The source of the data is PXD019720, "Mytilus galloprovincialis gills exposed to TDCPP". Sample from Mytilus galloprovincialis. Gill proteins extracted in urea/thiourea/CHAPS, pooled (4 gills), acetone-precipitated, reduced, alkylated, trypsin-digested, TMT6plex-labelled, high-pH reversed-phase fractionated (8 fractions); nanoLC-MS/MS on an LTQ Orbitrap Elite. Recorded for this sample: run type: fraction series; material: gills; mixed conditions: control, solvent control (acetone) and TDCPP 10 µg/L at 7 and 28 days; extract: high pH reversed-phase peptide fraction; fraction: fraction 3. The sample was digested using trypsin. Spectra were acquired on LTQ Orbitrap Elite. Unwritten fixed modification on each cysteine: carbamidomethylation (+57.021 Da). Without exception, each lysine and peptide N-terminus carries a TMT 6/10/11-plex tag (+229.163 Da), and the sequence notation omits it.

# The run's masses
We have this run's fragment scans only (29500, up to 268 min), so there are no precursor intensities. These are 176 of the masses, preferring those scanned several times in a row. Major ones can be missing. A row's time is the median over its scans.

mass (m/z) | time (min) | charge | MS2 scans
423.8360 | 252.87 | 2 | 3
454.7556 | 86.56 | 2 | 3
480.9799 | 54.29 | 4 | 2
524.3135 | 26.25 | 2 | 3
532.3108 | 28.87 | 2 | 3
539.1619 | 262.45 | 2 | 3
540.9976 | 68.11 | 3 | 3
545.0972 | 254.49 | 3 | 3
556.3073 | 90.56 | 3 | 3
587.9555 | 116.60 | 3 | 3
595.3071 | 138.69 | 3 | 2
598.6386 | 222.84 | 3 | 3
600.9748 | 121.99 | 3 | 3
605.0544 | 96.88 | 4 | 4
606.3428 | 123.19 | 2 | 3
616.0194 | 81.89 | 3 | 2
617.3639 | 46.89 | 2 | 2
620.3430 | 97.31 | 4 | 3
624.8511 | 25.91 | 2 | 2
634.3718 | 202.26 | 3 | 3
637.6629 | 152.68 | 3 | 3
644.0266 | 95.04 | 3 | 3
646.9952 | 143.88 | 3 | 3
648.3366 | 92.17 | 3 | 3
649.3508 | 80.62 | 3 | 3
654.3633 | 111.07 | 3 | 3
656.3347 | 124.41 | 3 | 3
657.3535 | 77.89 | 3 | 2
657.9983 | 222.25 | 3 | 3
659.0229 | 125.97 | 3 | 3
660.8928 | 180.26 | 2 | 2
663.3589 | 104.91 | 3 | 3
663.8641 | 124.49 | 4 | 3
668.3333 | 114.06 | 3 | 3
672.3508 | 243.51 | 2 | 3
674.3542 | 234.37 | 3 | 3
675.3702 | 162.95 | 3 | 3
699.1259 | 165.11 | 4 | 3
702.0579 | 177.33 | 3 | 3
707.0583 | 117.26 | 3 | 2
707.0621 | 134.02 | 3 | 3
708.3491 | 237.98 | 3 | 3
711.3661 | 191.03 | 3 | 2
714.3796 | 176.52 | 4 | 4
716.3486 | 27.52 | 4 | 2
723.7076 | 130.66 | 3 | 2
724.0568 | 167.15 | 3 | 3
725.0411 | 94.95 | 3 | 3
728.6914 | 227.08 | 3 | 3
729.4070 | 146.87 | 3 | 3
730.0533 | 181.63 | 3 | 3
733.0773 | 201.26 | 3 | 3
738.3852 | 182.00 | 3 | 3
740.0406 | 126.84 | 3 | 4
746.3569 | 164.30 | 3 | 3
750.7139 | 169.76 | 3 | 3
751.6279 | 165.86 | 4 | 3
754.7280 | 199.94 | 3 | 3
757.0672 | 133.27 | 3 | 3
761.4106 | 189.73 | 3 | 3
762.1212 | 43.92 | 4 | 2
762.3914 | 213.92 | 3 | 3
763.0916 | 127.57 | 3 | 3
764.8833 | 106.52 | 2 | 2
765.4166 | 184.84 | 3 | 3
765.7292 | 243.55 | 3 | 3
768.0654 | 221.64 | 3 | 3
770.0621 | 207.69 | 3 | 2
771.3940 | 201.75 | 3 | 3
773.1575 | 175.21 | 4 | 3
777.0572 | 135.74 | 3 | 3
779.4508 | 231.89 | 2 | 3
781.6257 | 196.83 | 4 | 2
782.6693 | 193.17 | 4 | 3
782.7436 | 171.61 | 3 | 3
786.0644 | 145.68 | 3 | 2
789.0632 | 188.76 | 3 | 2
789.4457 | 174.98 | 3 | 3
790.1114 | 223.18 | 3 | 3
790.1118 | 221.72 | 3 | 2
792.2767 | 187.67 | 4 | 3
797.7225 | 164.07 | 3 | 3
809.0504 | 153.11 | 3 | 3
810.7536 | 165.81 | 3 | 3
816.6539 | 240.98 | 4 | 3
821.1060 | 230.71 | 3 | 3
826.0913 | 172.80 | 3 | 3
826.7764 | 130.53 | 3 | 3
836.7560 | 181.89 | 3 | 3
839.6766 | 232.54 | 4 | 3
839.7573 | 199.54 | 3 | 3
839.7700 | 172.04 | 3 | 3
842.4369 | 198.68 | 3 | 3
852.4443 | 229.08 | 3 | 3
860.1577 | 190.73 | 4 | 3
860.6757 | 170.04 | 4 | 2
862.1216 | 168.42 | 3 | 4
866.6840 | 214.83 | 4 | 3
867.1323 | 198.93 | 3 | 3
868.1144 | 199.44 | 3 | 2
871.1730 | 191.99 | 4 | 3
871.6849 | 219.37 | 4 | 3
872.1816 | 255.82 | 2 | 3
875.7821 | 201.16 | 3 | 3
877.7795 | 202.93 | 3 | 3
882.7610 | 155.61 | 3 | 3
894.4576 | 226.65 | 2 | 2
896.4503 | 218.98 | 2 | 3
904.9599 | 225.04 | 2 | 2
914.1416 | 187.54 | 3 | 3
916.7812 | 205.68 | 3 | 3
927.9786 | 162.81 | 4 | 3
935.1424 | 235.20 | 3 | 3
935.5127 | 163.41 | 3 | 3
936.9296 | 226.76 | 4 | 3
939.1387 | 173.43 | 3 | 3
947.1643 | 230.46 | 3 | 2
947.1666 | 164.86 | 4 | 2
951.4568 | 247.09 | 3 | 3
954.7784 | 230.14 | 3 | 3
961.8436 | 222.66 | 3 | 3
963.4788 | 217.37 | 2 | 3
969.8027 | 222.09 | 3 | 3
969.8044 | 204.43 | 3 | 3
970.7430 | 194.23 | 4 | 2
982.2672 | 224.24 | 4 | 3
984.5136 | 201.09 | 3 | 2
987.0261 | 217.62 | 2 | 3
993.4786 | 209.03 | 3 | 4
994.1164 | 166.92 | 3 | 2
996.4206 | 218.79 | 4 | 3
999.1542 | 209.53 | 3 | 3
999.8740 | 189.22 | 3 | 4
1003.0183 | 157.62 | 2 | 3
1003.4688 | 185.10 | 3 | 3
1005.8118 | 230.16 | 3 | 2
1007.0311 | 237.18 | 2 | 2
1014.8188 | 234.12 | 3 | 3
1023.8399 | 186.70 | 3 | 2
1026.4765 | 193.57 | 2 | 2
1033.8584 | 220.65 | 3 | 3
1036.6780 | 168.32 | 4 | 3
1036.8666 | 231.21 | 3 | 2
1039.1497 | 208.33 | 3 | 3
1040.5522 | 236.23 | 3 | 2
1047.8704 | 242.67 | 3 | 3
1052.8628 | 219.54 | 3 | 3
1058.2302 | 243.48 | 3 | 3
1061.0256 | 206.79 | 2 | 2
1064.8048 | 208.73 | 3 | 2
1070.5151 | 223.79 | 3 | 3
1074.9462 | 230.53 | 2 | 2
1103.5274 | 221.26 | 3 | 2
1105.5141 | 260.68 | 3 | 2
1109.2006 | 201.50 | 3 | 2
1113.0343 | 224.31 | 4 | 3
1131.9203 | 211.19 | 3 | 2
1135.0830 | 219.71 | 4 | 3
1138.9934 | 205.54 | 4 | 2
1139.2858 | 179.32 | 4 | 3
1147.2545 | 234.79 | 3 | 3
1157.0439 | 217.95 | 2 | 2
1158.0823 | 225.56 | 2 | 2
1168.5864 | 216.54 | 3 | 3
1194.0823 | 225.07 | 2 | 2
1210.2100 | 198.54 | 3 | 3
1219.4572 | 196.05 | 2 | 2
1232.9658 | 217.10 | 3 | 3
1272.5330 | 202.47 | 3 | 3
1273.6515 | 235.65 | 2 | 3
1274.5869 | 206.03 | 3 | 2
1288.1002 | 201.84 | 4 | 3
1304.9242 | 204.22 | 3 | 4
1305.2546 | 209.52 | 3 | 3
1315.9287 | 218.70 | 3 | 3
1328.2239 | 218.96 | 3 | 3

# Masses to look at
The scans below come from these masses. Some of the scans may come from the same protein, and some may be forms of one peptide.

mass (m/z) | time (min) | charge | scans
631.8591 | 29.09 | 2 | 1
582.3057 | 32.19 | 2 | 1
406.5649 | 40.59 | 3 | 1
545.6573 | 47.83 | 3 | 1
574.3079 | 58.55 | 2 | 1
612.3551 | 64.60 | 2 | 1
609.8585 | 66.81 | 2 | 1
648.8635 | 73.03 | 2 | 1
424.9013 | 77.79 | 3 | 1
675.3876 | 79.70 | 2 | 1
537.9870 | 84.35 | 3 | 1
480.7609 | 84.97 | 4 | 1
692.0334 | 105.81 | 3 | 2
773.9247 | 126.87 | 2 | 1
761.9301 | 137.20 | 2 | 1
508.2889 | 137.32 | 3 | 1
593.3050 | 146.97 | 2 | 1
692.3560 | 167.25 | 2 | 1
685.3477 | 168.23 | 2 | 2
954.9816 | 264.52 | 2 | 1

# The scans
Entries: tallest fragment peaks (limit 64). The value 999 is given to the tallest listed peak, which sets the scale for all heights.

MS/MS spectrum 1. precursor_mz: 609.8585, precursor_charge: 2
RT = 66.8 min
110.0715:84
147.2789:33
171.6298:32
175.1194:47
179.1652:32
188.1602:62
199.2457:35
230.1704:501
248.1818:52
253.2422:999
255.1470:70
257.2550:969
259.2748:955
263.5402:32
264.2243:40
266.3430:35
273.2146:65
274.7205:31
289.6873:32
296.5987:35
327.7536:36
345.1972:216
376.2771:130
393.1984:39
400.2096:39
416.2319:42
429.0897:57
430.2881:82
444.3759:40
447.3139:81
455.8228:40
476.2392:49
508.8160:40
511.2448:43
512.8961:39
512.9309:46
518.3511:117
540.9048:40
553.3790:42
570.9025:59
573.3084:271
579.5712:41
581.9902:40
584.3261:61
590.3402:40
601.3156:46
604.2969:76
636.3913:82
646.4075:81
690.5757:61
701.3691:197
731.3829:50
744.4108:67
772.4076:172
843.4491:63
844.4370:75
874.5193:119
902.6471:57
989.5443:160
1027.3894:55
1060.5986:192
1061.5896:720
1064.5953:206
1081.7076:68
Shortlist: unassigned

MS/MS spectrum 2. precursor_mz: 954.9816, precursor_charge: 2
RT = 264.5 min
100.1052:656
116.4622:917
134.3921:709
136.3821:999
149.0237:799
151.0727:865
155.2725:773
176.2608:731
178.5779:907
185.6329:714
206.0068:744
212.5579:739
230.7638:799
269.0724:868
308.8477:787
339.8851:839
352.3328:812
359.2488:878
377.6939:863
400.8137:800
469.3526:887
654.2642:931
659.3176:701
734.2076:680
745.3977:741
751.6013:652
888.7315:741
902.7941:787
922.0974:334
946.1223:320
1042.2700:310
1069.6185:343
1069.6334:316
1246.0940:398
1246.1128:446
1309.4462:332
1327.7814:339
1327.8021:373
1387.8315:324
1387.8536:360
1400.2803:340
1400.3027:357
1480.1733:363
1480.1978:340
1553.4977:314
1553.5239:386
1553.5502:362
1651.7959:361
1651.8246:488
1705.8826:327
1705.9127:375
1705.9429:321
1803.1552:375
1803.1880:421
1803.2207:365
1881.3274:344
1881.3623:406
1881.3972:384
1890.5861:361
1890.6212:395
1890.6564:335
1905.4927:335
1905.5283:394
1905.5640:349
Shortlist: no confident match

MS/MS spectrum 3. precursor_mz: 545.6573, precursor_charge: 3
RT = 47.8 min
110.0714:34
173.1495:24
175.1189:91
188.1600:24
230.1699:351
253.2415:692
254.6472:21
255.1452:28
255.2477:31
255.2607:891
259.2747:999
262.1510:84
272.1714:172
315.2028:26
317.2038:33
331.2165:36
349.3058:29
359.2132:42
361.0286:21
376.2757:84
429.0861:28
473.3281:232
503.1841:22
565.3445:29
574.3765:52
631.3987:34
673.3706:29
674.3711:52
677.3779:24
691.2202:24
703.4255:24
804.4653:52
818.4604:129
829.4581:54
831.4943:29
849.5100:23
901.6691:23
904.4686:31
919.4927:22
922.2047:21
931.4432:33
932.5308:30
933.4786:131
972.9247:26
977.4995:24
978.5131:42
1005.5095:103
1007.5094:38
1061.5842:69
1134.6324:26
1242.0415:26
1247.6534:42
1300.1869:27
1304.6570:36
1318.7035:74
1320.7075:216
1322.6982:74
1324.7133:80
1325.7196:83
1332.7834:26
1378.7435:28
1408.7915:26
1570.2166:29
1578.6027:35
Shortlist:
1. EKDTETPK, probability 0.90
From: C2H2-type domain-containing protein (MGAL_10B092752, A0A8B6CPA9)
What each peak is:
| m/z | ion |
|---|---|
| 230.17 | whole tag |
| 331.22 | a(1) |
| 359.21 | b(1) |
| 376.28 | y(1) |
| 473.33 | y(2) |
| 574.38 | y(3) |
| 703.43 | y(4) |
| 804.47 | y(5) |
| 831.49 | b(3) |
| 919.49 | y(6) |
| 1061.58 | b(5) |

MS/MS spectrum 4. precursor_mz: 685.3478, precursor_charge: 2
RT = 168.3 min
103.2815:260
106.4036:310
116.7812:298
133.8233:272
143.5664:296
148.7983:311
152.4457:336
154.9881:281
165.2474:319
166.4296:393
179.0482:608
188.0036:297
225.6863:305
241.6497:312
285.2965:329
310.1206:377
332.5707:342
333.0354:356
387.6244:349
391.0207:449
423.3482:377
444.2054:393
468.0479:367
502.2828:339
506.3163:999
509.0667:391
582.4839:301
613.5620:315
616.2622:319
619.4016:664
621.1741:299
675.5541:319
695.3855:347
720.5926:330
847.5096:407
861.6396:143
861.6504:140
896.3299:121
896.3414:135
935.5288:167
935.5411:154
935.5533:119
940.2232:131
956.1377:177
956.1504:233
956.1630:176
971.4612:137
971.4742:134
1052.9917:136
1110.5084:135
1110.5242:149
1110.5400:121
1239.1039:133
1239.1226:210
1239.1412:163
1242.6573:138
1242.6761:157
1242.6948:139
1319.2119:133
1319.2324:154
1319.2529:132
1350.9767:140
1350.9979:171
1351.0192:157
Shortlist:
1. YLLIDQDTC, probability 0.95
From: EF-hand domain-containing protein (MGAL_10B022822, A0A8B6HUJ9)
What each peak is:
| m/z | ion |
|---|---|
| 179.05 | y(1) |
| 506.32 | b(2) |
| 619.40 | b(3) |
| 621.17 | y(5)-NH3 |
| 847.51 | b(5) |

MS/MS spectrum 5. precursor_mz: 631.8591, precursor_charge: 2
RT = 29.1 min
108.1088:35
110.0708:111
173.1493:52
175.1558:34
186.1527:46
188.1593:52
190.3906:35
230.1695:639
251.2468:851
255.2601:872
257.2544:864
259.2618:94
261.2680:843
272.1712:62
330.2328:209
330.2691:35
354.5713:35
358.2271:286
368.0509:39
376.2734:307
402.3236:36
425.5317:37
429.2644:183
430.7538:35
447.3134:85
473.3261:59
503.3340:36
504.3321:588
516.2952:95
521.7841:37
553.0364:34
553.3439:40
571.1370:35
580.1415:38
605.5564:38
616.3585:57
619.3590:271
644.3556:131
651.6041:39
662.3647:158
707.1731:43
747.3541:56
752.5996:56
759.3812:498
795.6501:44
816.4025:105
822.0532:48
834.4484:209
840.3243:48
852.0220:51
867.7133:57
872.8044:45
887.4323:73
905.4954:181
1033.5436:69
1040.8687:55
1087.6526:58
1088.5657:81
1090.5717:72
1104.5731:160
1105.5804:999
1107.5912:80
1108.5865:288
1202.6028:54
Shortlist:
1. QASQN(deam)GAK, probability 0.99
From: omega-amidase (MGAL_10B002914, A0A8B6EJM8)
What each peak is:
| m/z | ion |
|---|---|
| 230.17 | whole tag |
| 330.23 | a(1) |
| 358.23 | b(1) |
| 376.27 | y(1) |
| 429.26 | b(2) |
| 447.31 | y(2) |
| 504.33 | y(3) |
| 516.30 | b(3) |
| 616.36 | a(4) |
| 619.36 | y(4) |
| 644.36 | b(4) |
| 759.38 | b(5) |
| 816.40 | b(6) |
| 834.45 | y(6) |
| 887.43 | b(7) |

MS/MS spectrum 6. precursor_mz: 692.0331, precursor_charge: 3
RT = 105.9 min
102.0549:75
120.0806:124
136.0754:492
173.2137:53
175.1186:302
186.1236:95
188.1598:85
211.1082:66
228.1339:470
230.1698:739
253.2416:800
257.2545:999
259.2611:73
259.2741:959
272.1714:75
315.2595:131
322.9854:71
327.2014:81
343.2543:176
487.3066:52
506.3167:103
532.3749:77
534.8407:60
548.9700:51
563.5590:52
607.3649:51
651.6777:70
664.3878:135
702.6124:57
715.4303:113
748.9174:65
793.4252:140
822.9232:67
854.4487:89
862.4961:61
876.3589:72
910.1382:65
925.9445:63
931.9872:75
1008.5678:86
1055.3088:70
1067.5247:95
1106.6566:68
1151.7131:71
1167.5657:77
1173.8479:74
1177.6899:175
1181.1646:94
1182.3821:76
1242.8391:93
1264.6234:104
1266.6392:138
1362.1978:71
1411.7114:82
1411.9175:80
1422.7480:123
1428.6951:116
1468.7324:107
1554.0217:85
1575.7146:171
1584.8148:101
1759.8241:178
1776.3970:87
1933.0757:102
Shortlist:
1. LYTGETGDEFAEKR, probability 0.99
From: Transglutaminase 1 (MGAL_10B082882, A0A8B6EMR0)
What each peak is:
| m/z | ion |
|---|---|
| 102.05 | imm E |
| 120.08 | imm F |
| 136.08 | imm Y |
| 175.12 | y(1) |
| 230.17 | whole tag |
| 315.26 | a(1) |
| 343.25 | b(1) |
| 506.32 | b(2) |
| 532.37 | y(2) |
| 607.36 | b(3) |
| 664.39 | b(4) |
| 715.43 | y(4)-NH3 |
| 793.43 | b(5) |
| 862.50 | y(5)-NH3 |
| 1008.57 | y(6) |

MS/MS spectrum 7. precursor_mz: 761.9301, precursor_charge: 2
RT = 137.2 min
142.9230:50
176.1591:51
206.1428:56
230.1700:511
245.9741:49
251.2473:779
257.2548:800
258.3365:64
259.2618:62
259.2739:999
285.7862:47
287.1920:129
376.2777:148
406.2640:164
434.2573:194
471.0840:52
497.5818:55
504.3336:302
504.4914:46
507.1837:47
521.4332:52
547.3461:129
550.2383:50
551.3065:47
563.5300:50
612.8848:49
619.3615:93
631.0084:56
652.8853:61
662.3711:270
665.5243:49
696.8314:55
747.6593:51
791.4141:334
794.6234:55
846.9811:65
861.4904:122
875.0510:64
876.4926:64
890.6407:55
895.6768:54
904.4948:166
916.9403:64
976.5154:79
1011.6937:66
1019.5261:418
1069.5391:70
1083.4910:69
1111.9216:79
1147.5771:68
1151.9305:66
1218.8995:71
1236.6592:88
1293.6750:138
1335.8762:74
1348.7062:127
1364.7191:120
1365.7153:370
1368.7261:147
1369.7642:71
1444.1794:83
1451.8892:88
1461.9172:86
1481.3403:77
Shortlist:
1. GFIDEIDQK, probability 0.99
From: 26S proteasome non-ATPase regulatory subunit 13 (MGAL_10B048711, A0A8B6FUG8)
What each peak is:
| m/z | ion |
|---|---|
| 230.17 | whole tag |
| 287.19 | b(1) |
| 376.28 | y(1) |
| 406.26 | a(2) |
| 434.26 | b(2) |
| 504.33 | y(2) |
| 547.35 | b(3) |
| 619.36 | y(3) |
| 662.37 | b(4) |
| 791.41 | b(5) |
| 861.49 | y(5) |
| 904.49 | b(6) |
| 976.52 | y(6) |
| 1019.53 | b(7) |
| 1147.58 | b(8) |
| 1236.66 | y(8) |

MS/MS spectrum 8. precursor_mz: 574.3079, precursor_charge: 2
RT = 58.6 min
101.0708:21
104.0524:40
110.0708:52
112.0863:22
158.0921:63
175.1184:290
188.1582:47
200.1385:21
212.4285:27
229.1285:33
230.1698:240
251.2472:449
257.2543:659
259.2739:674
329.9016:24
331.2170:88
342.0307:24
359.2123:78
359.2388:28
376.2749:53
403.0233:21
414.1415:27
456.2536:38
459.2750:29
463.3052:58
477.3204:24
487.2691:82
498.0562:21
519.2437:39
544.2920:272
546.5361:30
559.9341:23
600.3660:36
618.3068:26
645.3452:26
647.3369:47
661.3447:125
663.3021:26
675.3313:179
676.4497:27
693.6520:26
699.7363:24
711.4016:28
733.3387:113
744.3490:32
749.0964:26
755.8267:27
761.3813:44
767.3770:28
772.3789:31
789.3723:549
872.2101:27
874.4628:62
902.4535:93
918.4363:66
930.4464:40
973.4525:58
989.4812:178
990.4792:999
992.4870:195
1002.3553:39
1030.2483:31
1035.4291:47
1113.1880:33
Shortlist:
1. EQGMNLAR, probability 0.99
From: small monomeric GTPase (MGAL_10B039027, A0A8B6HJD2)
What each peak is:
| m/z | ion |
|---|---|
| 101.07 | imm Q |
| 104.05 | imm M |
| 112.09 | imm R-NH3 |
| 158.09 | y(1)-NH3 |
| 175.12 | y(1) |
| 229.13 | y(2)-NH3 |
| 230.17 | whole tag |
| 331.22 | a(1) |
| 359.21 | b(1) |
| 359.24 | y(3) |
| 456.25 | y(4)-NH3 |
| 459.28 | a(2) |
| 487.27 | b(2) |
| 544.29 | b(3) |
| 647.34 | a(4) |
| 661.34 | y(6) |
| 675.33 | b(4) |
| 761.38 | a(5) |
| 772.38 | y(7)-NH3 |
| 789.37 | b(5) |
| 874.46 | a(6) |
| 902.45 | b(6) |

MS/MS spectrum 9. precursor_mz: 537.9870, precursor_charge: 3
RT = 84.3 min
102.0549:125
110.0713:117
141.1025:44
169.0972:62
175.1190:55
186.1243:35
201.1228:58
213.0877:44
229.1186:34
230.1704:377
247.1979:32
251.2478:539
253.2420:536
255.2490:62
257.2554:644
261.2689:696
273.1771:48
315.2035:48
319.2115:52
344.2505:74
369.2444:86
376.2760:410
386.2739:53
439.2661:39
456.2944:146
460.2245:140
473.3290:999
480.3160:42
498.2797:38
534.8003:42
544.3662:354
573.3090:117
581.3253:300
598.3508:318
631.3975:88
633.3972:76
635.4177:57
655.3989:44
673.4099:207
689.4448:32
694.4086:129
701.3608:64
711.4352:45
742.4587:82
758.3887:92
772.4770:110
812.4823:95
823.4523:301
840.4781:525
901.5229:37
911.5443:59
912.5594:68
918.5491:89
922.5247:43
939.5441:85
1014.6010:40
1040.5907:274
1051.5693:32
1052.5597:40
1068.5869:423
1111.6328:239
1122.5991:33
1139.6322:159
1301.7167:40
Shortlist:
1. RPDIEVEAPK, probability 0.99
From: Transglutaminase 1 (MGAL_10B082882, A0A8B6EMR0)
What each peak is:
| m/z | ion |
|---|---|
| 102.05 | imm E |
| 141.10 | int. AP-CO |
| 169.10 | int. AP |
| 201.12 | int. DI-CO |
| 213.09 | int. PD |
| 229.12 | int. DI |
| 230.17 | whole tag |
| 376.28 | y(1) |
| 386.27 | b(1) |
| 473.33 | y(2) |
| 534.80 | b(7)^2 |
| 544.37 | y(3) |
| 581.33 | b(3)-NH3 |
| 598.35 | b(3) |
| 655.40 | y(4)-H2O |
| 673.41 | y(4) |
| 694.41 | b(4)-NH3 |
| 711.44 | b(4) |
| 772.48 | y(5) |
| 812.48 | a(5) |
| 823.45 | b(5)-NH3 |
| 840.48 | b(5) |
| 901.52 | y(6) |
| 922.52 | b(6)-NH3 |
| 939.54 | b(6) |
| 1014.60 | y(7) |
| 1040.59 | a(7) |
| 1051.57 | b(7)-NH3 |
| 1068.59 | b(7) |
| 1111.63 | y(8)-H2O |
| 1122.60 | b(8)-NH3 |
| 1139.63 | b(8) |

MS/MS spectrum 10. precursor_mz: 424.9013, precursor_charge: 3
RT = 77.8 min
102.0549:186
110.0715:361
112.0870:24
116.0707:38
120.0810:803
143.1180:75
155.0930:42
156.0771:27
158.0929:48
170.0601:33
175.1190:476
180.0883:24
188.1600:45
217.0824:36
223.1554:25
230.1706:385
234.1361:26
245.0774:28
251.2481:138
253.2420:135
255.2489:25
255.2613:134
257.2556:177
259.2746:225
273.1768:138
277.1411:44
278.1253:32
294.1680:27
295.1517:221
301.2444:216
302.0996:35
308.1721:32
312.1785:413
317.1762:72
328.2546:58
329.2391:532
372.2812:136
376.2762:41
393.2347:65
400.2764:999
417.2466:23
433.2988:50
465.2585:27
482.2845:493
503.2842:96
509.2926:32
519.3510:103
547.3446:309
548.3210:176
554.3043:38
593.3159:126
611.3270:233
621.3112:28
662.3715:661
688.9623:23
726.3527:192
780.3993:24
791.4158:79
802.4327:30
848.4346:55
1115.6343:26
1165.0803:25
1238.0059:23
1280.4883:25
Shortlist:
1. VAFDEGIHR, probability 0.99
From: Adenosine deaminase (MGAL_10B079906, A0A8B6FHJ8)
What each peak is:
| m/z | ion |
|---|---|
| 102.05 | imm E |
| 110.07 | imm H |
| 112.09 | imm R-NH3 |
| 120.08 | imm F |
| 158.09 | y(1)-NH3 |
| 175.12 | y(1) |
| 217.08 | int. DE-CO |
| 230.17 | whole tag |
| 245.08 | int. DE |
| 294.17 | y(2)-H2O |
| 295.15 | y(2)-NH3 |
| 301.24 | a(1) |
| 302.10 | int. DEG |
| 308.17 | int. GIH |
| 312.18 | y(2) |
| 329.24 | b(1) |
| 372.28 | a(2) |
| 400.28 | b(2) |
| 465.26 | y(4)-NH3 |
| 482.28 | y(4) |
| 519.35 | a(3) |
| 547.34 | b(3) |
| 593.32 | y(5)-H2O |
| 611.33 | y(5) |
| 662.37 | b(4) |
| 726.35 | y(6) |
| 791.42 | b(5) |
| 848.43 | b(6) |

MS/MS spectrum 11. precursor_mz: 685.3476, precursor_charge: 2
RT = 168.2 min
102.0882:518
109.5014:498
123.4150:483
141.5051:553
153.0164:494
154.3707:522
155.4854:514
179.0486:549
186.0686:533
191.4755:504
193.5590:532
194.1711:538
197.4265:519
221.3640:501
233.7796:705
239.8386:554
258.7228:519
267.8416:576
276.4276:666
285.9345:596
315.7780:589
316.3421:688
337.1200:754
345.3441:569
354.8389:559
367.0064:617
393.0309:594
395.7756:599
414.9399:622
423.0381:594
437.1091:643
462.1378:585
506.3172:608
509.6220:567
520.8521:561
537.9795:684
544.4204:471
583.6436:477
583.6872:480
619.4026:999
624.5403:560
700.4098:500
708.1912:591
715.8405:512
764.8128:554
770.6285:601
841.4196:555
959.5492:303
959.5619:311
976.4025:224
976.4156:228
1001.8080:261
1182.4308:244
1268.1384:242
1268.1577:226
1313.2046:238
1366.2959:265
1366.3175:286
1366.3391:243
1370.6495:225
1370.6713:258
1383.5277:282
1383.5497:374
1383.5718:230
The same precursor as scan 4 and at about the same time. Shared peaks include that scan's b(2), b(3) and y(1).
Shortlist:
1. YLLIDQDTC, probability 0.85
From: EF-hand domain-containing protein (MGAL_10B022822, A0A8B6HUJ9)
What each peak is:
| m/z | ion |
|---|---|
| 179.05 | y(1) |
| 506.32 | b(2) |
| 619.40 | b(3) |

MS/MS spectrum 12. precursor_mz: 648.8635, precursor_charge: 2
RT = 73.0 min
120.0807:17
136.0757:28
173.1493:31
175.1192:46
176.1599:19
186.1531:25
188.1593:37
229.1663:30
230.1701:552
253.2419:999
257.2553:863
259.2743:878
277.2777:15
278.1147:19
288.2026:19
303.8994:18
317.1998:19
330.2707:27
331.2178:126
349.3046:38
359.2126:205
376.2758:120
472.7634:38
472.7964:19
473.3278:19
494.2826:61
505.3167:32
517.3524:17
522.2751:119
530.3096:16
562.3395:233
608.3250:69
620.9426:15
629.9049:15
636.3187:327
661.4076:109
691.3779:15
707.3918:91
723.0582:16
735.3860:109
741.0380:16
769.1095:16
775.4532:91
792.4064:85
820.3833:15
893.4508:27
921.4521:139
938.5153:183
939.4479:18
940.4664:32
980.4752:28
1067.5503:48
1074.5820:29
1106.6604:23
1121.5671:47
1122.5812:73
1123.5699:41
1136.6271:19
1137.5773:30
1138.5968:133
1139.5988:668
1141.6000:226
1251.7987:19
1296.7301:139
Shortlist:
1. EYNVGEK, probability 0.99
From: THD domain-containing protein (MGAL_10B066337, A0A8B6F0P1)
What each peak is:
| m/z | ion |
|---|---|
| 136.08 | imm Y |
| 230.17 | whole tag |
| 331.22 | a(1) |
| 359.21 | b(1) |
| 376.28 | y(1) |
| 494.28 | a(2) |
| 505.32 | y(2) |
| 522.28 | b(2) |
| 562.34 | y(3) |
| 608.33 | a(3) |
| 636.32 | b(3) |
| 661.41 | y(4) |
| 707.39 | a(4) |
| 735.39 | b(4) |
| 775.45 | y(5) |
| 792.41 | b(5) |
| 893.45 | a(6) |
| 921.45 | b(6) |
| 938.52 | y(6) |

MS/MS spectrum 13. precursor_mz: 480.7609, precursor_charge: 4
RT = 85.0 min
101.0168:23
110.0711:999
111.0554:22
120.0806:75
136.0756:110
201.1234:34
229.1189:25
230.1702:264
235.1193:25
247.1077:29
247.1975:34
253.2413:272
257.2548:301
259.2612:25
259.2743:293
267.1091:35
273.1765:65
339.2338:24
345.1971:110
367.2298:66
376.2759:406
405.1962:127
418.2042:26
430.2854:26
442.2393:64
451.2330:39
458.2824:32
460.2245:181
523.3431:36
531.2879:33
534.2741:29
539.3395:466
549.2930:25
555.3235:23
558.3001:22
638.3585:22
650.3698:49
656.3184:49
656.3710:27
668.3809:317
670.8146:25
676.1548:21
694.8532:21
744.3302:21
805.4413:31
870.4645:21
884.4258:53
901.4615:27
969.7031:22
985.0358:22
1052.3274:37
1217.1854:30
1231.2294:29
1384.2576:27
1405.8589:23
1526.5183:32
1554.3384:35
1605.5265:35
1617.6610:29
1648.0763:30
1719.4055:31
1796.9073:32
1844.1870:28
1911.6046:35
Shortlist:
1. DDGRLDITHEYK, probability 0.99
From: Transglutaminase 1 (MGAL_10B082882, A0A8B6EMR0)
What each peak is:
| m/z | ion |
|---|---|
| 110.07 | imm H |
| 136.08 | imm Y |
| 201.12 | int. LD-CO |
| 229.12 | int. LD |
| 230.17 | whole tag |
| 267.11 | int. HE |
| 345.20 | b(1) |
| 376.28 | y(1) |
| 442.24 | int. DGRL |
| 451.23 | b(6)^2 |
| 460.22 | b(2) |
| 539.34 | y(2) |
| 549.29 | b(8)-H2O^2 |
| 558.30 | b(8)^2 |
| 650.37 | y(3)-H2O |
| 656.32 | b(4)-NH3 |
| 668.38 | y(3) |
| 805.44 | y(4) |
| 884.43 | b(6)-NH3 |
| 901.46 | b(6) |

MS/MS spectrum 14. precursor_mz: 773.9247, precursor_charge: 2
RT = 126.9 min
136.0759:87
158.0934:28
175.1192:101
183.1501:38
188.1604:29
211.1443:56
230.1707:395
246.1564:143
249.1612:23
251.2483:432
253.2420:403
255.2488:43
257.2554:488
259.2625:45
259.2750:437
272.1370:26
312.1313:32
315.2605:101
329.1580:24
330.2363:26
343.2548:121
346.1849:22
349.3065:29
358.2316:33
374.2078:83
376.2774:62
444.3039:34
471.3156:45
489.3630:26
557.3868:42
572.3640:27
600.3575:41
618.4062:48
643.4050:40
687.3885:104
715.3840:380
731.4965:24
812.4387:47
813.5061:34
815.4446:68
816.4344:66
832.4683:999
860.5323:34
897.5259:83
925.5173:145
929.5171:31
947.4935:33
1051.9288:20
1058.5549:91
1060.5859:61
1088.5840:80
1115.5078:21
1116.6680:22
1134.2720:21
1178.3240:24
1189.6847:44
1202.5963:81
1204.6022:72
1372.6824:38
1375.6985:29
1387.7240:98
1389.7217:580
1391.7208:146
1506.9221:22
Shortlist:
1. LQEDPLYIGNR, probability 0.99
From: Malic enzyme (MGAL_10B040490, A0A8B6DP52)
What each peak is:
| m/z | ion |
|---|---|
| 136.08 | imm Y |
| 158.09 | y(1)-NH3 |
| 175.12 | y(1) |
| 230.17 | whole tag |
| 272.14 | y(2)-NH3 |
| 315.26 | a(1) |
| 329.16 | y(3)-NH3 |
| 343.25 | b(1) |
| 346.18 | y(3) |
| 374.21 | int. PLY |
| 471.32 | b(2) |
| 572.36 | a(3) |
| 600.36 | b(3) |
| 715.38 | b(4) |
| 812.44 | b(5) |
| 815.44 | y(7)-NH3 |
| 832.47 | y(7) |
| 897.53 | a(6) |
| 925.52 | b(6) |
| 947.49 | y(8) |
| 1060.59 | a(7) |
| 1088.58 | b(7) |
| 1204.60 | y(10) |
Probably co-isolated: QTLDEIEIK (2+), giving y(1) 376.28, y(2) 489.36, y(3) 618.41, b(4) 687.39, b(5) 816.43, y(5) 860.53, b(6) 929.52, b(7) 1058.55, y(8) 1189.68

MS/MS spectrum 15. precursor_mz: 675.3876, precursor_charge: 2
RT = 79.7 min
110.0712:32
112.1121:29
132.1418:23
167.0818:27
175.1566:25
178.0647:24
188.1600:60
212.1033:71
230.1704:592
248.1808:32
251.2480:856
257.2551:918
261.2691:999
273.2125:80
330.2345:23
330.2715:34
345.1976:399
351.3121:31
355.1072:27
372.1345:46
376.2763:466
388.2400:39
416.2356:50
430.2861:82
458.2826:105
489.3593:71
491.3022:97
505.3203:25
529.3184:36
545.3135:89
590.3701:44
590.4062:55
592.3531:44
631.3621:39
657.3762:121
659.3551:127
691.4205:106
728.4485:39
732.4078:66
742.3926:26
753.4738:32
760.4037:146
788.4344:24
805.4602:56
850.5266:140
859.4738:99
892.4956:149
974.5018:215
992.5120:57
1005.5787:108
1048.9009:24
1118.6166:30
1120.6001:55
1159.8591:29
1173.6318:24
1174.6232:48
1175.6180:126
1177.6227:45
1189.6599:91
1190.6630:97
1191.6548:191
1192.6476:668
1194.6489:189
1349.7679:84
Shortlist:
1. DISNTVDK, probability 0.99
From: Inorganic pyrophosphatase (MGAL_10B029702, A0A8B6HD25)
What each peak is:
| m/z | ion |
|---|---|
| 230.17 | whole tag |
| 345.20 | b(1) |
| 376.28 | y(1) |
| 430.29 | a(2) |
| 458.28 | b(2) |
| 491.30 | y(2) |
| 545.31 | b(3) |
| 590.37 | y(3) |
| 631.36 | a(4) |
| 659.36 | b(4) |
| 691.42 | y(4) |
| 732.41 | a(5) |
| 742.39 | b(5)-H2O |
| 760.40 | b(5) |
| 788.43 | y(5)-NH3 |
| 805.46 | y(5) |
| 859.47 | b(6) |
| 892.50 | y(6) |
| 974.50 | b(7) |
| 1005.58 | y(7) |
| 1349.77 | prec |

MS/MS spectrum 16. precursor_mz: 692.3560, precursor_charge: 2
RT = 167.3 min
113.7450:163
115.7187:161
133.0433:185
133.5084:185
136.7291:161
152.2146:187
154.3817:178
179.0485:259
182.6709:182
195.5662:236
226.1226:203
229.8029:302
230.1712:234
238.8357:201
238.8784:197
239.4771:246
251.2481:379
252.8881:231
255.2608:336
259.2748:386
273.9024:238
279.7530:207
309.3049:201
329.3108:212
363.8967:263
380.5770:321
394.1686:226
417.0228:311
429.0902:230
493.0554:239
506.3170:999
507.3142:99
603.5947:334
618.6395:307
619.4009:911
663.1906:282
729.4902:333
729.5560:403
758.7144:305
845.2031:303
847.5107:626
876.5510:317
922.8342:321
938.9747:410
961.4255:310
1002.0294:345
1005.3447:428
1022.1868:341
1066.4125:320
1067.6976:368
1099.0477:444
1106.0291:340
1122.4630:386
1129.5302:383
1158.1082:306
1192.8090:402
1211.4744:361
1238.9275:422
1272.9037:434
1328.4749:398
Shortlist:
1. YLLIDQETC, probability 0.90
From: a variant or close relative of EF-hand domain-containing protein (MGAL_10B022822, A0A8B6HUJ9)
What each peak is:
| m/z | ion |
|---|---|
| 133.04 | imm C(cam) |
| 179.05 | y(1) |
| 230.17 | whole tag |
| 506.32 | b(2) |
| 619.40 | b(3) |
| 847.51 | b(5) |

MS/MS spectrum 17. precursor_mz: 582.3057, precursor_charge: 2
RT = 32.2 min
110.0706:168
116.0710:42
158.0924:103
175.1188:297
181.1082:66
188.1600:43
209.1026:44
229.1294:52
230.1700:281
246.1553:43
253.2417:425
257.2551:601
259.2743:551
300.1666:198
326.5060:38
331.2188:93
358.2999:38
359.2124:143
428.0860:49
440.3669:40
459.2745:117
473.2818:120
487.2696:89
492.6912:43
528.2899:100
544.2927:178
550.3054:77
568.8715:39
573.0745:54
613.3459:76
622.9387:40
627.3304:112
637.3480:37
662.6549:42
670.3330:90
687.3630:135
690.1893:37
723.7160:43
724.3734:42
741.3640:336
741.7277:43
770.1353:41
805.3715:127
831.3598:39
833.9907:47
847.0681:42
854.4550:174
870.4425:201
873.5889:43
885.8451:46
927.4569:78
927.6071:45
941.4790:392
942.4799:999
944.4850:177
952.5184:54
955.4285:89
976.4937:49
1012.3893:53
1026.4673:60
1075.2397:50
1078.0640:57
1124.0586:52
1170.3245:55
Relative to scan 8, this peptide measures about 16.00 Da heavier. The peaks in common include scan 8's b(1), b(2), b(3) and y(1). Shifted by that mass: scan 8's b(5) to 805.37.
Shortlist:
1. EQGM(ox)NLAR, probability 0.99
From: small monomeric GTPase (MGAL_10B039027, A0A8B6HJD2)
What each peak is:
| m/z | ion |
|---|---|
| 158.09 | y(1)-NH3 |
| 175.12 | y(1) |
| 229.13 | y(2)-NH3 |
| 230.17 | whole tag |
| 246.16 | y(2) |
| 331.22 | a(1) |
| 359.21 | b(1) |
| 459.27 | a(2) |
| 473.28 | y(4) |
| 487.27 | b(2) |
| 544.29 | b(3) |
| 550.31 | prec-CH4SO^2 |
| 627.33 | b(4)-CH4SO |
| 805.37 | b(5) |
| 854.46 | b(6)-CH4SO |

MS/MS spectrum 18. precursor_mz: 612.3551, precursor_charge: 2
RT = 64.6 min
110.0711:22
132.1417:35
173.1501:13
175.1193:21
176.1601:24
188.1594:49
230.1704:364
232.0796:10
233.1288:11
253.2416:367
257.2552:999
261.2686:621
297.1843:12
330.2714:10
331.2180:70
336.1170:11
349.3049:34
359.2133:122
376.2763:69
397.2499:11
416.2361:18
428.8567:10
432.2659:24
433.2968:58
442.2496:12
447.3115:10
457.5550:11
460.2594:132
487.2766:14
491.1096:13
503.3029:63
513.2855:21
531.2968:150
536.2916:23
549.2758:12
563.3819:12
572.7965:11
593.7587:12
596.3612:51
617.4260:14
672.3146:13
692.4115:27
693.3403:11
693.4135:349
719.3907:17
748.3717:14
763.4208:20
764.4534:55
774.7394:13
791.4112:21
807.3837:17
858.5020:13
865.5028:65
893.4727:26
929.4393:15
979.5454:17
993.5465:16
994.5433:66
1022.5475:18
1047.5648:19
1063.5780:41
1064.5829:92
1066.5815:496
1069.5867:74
Shortlist:
1. ETAPYGK, probability 0.99
From: Transglutaminase 1 (MGAL_10B060220, A0A8B6CHR3)
What each peak is:
| m/z | ion |
|---|---|
| 230.17 | whole tag |
| 331.22 | a(1) |
| 359.21 | b(1) |
| 376.28 | y(1) |
| 432.27 | a(2) |
| 433.30 | y(2) |
| 442.25 | b(2)-H2O |
| 460.26 | b(2) |
| 503.30 | a(3) |
| 513.29 | b(3)-H2O |
| 531.30 | b(3) |
| 596.36 | y(3) |
| 693.41 | y(4) |
| 763.42 | a(5) |
| 764.45 | y(5) |
| 791.41 | b(5) |
| 865.50 | y(6) |

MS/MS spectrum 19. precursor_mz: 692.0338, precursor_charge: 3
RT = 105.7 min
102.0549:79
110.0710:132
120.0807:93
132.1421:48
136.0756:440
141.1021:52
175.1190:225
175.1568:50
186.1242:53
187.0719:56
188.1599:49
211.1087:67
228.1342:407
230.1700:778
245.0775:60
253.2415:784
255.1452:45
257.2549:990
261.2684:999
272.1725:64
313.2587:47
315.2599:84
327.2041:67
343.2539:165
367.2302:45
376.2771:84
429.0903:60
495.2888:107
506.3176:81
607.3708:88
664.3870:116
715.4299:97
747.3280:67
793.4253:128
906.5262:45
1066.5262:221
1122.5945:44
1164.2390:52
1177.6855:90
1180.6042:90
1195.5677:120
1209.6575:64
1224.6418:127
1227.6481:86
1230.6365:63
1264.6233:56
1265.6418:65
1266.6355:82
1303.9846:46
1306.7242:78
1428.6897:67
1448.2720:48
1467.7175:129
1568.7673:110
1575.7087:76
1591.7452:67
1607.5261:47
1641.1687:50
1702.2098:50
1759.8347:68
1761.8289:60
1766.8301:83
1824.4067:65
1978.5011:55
Same precursor as scan 6 and at about the same time. The peaks in common include scan 6's b(1), b(2), b(3), b(4), b(5) and y(1).
Shortlist:
1. LYTGETGDEFAEKR, probability 0.99
From: Transglutaminase 1 (MGAL_10B082882, A0A8B6EMR0)
What each peak is:
| m/z | ion |
|---|---|
| 102.05 | imm E |
| 120.08 | imm F |
| 136.08 | imm Y |
| 175.12 | y(1) |
| 230.17 | whole tag |
| 315.26 | a(1) |
| 343.25 | b(1) |
| 506.32 | b(2) |
| 607.37 | b(3) |
| 664.39 | b(4) |
| 715.43 | y(4)-NH3 |
| 793.43 | b(5) |
| 1066.53 | b(8) |
| 1195.57 | b(9) |
| 1467.72 | y(11) |
| 1568.77 | y(12) |

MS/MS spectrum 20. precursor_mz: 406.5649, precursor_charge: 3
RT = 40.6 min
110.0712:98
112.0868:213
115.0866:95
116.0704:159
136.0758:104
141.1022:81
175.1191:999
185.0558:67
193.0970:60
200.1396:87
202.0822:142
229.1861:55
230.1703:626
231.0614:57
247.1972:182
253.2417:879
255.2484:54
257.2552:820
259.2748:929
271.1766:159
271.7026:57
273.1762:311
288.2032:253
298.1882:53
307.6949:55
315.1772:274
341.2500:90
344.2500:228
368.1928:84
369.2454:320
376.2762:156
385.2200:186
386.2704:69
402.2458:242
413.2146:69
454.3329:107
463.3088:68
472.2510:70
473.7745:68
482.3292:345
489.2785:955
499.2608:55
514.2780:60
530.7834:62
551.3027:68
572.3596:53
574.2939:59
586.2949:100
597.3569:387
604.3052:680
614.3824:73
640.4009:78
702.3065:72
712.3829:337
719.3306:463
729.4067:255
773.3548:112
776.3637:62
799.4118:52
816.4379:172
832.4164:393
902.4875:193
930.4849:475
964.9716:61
Shortlist:
1. RIDDSNIR, probability 0.99
From: receptor protein-tyrosine kinase (MGAL_10B044422, A0A8B6DH21)
What each peak is:
| m/z | ion |
|---|---|
| 112.09 | imm R-NH3 |
| 175.12 | y(1) |
| 202.08 | int. SN |
| 230.17 | whole tag |
| 231.06 | int. DD |
| 271.18 | y(2)-NH3 |
| 288.20 | y(2) |
| 307.69 | b(3)^2 |
| 385.22 | y(3)-NH3 |
| 386.27 | b(1) |
| 402.25 | y(3) |
| 472.25 | y(4)-NH3 |
| 482.33 | b(2)-NH3 |
| 489.28 | y(4) |
| 586.29 | y(5)-H2O |
| 597.36 | b(3)-NH3 |
| 604.31 | y(5) |
| 614.38 | b(3) |
| 702.31 | y(6)-NH3 |
| 712.38 | b(4)-NH3 |
| 719.33 | y(6) |
| 729.41 | b(4) |
| 799.41 | b(5)-NH3 |
| 816.44 | b(5) |
| 832.42 | y(7) |
| 902.49 | a(6) |
| 930.48 | b(6) |

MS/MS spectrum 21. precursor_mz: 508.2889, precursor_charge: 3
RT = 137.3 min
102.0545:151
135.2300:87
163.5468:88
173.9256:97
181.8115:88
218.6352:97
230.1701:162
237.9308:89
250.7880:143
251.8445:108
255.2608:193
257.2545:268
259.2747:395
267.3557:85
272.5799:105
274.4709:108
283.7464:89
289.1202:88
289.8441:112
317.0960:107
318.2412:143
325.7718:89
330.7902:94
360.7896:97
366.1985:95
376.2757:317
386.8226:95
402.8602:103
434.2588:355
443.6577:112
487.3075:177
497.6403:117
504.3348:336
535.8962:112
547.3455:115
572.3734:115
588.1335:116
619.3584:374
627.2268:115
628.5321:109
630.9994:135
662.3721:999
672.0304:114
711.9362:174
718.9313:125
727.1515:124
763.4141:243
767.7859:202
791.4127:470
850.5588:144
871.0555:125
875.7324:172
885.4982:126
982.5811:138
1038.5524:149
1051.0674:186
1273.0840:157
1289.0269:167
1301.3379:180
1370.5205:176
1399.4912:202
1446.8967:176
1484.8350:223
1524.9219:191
Same neutral mass as scan 7, at another charge and at about the same time. The peaks in common include that scan's b(2), b(3), b(4), b(5), y(1), y(2) and y(3).
Shortlist:
1. GFIDEIDQK, probability 0.99
From: 26S proteasome non-ATPase regulatory subunit 13 (MGAL_10B048711, A0A8B6FUG8)
What each peak is:
| m/z | ion |
|---|---|
| 102.05 | imm E |
| 230.17 | whole tag |
| 376.28 | y(1) |
| 434.26 | b(2) |
| 487.31 | y(2)-NH3 |
| 504.33 | y(2) |
| 547.35 | b(3) |
| 619.36 | y(3) |
| 662.37 | b(4) |
| 763.41 | a(5) |
| 791.41 | b(5) |

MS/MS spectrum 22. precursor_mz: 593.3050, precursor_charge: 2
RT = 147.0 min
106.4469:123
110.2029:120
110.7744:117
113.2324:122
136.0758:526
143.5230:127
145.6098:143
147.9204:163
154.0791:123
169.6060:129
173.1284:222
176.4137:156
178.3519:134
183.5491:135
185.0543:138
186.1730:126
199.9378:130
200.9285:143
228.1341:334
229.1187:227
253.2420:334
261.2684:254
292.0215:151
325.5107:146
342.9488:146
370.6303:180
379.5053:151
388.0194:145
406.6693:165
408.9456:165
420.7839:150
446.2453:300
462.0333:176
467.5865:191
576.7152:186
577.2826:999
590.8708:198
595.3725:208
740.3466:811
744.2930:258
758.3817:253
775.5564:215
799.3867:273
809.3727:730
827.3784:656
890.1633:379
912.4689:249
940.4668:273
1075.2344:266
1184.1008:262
Shortlist: unassigned

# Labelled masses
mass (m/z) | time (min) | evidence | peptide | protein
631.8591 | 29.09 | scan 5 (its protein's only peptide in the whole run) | QASQN(deam)GAK | omega-amidase (A0A8B6EJM8) (rests on one peptide)
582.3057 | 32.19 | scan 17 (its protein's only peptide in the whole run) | EQGM(ox)NLAR | small monomeric GTPase (A0A8B6HJD2) (rests on one peptide)
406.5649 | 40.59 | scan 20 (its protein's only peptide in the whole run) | RIDDSNIR | receptor protein-tyrosine kinase (A0A8B6DH21) (rests on one peptide)
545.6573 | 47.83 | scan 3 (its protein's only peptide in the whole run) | EKDTETPK | C2H2-type domain-containing protein (A0A8B6CPA9) (rests on one peptide)
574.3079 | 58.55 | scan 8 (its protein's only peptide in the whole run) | EQGMNLAR | small monomeric GTPase (A0A8B6HJD2) (rests on one peptide)
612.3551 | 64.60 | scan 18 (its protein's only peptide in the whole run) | ETAPYGK | Transglutaminase 1 (A0A8B6CHR3) (rests on one peptide)
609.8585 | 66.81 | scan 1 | unknown | -
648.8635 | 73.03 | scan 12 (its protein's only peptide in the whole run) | EYNVGEK | THD domain-containing protein (A0A8B6F0P1) (rests on one peptide)
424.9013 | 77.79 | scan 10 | VAFDEGIHR | Adenosine deaminase (A0A8B6FHJ8)
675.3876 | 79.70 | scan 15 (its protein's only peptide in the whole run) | DISNTVDK | Inorganic pyrophosphatase (A0A8B6HD25) (rests on one peptide)
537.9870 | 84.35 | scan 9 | RPDIEVEAPK | Transglutaminase 1 (A0A8B6EMR0)
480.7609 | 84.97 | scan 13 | DDGRLDITHEYK | Transglutaminase 1 (A0A8B6EMR0)
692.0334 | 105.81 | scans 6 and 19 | LYTGETGDEFAEKR | Transglutaminase 1 (A0A8B6EMR0)
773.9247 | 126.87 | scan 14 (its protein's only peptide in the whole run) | LQEDPLYIGNR | Malic enzyme (A0A8B6DP52) (rests on one peptide)
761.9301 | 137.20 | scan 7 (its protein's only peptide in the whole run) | GFIDEIDQK | 26S proteasome non-ATPase regulatory subunit 13 (A0A8B6FUG8) (rests on one peptide)
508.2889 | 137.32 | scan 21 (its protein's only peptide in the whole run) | GFIDEIDQK | 26S proteasome non-ATPase regulatory subunit 13 (A0A8B6FUG8) (rests on one peptide)
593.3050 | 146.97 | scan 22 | unknown | -
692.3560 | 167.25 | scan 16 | YLLIDQETC | a variant or close relative of EF-hand domain-containing protein (A0A8B6HUJ9)
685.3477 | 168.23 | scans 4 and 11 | YLLIDQDTC | EF-hand domain-containing protein (A0A8B6HUJ9)
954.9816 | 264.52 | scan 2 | unknown | -

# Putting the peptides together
- Scans 4, 11 and 16: 2 peptides of EF-hand domain-containing protein (MGAL_10B022822, A0A8B6HUJ9) or of its close relatives.
- Scans 6, 9, 13 and 19: 3 peptides of Transglutaminase 1 (MGAL_10B082882, A0A8B6EMR0). These scans cover residues 623-634, 712-725 and 783-792 of its 880 residues.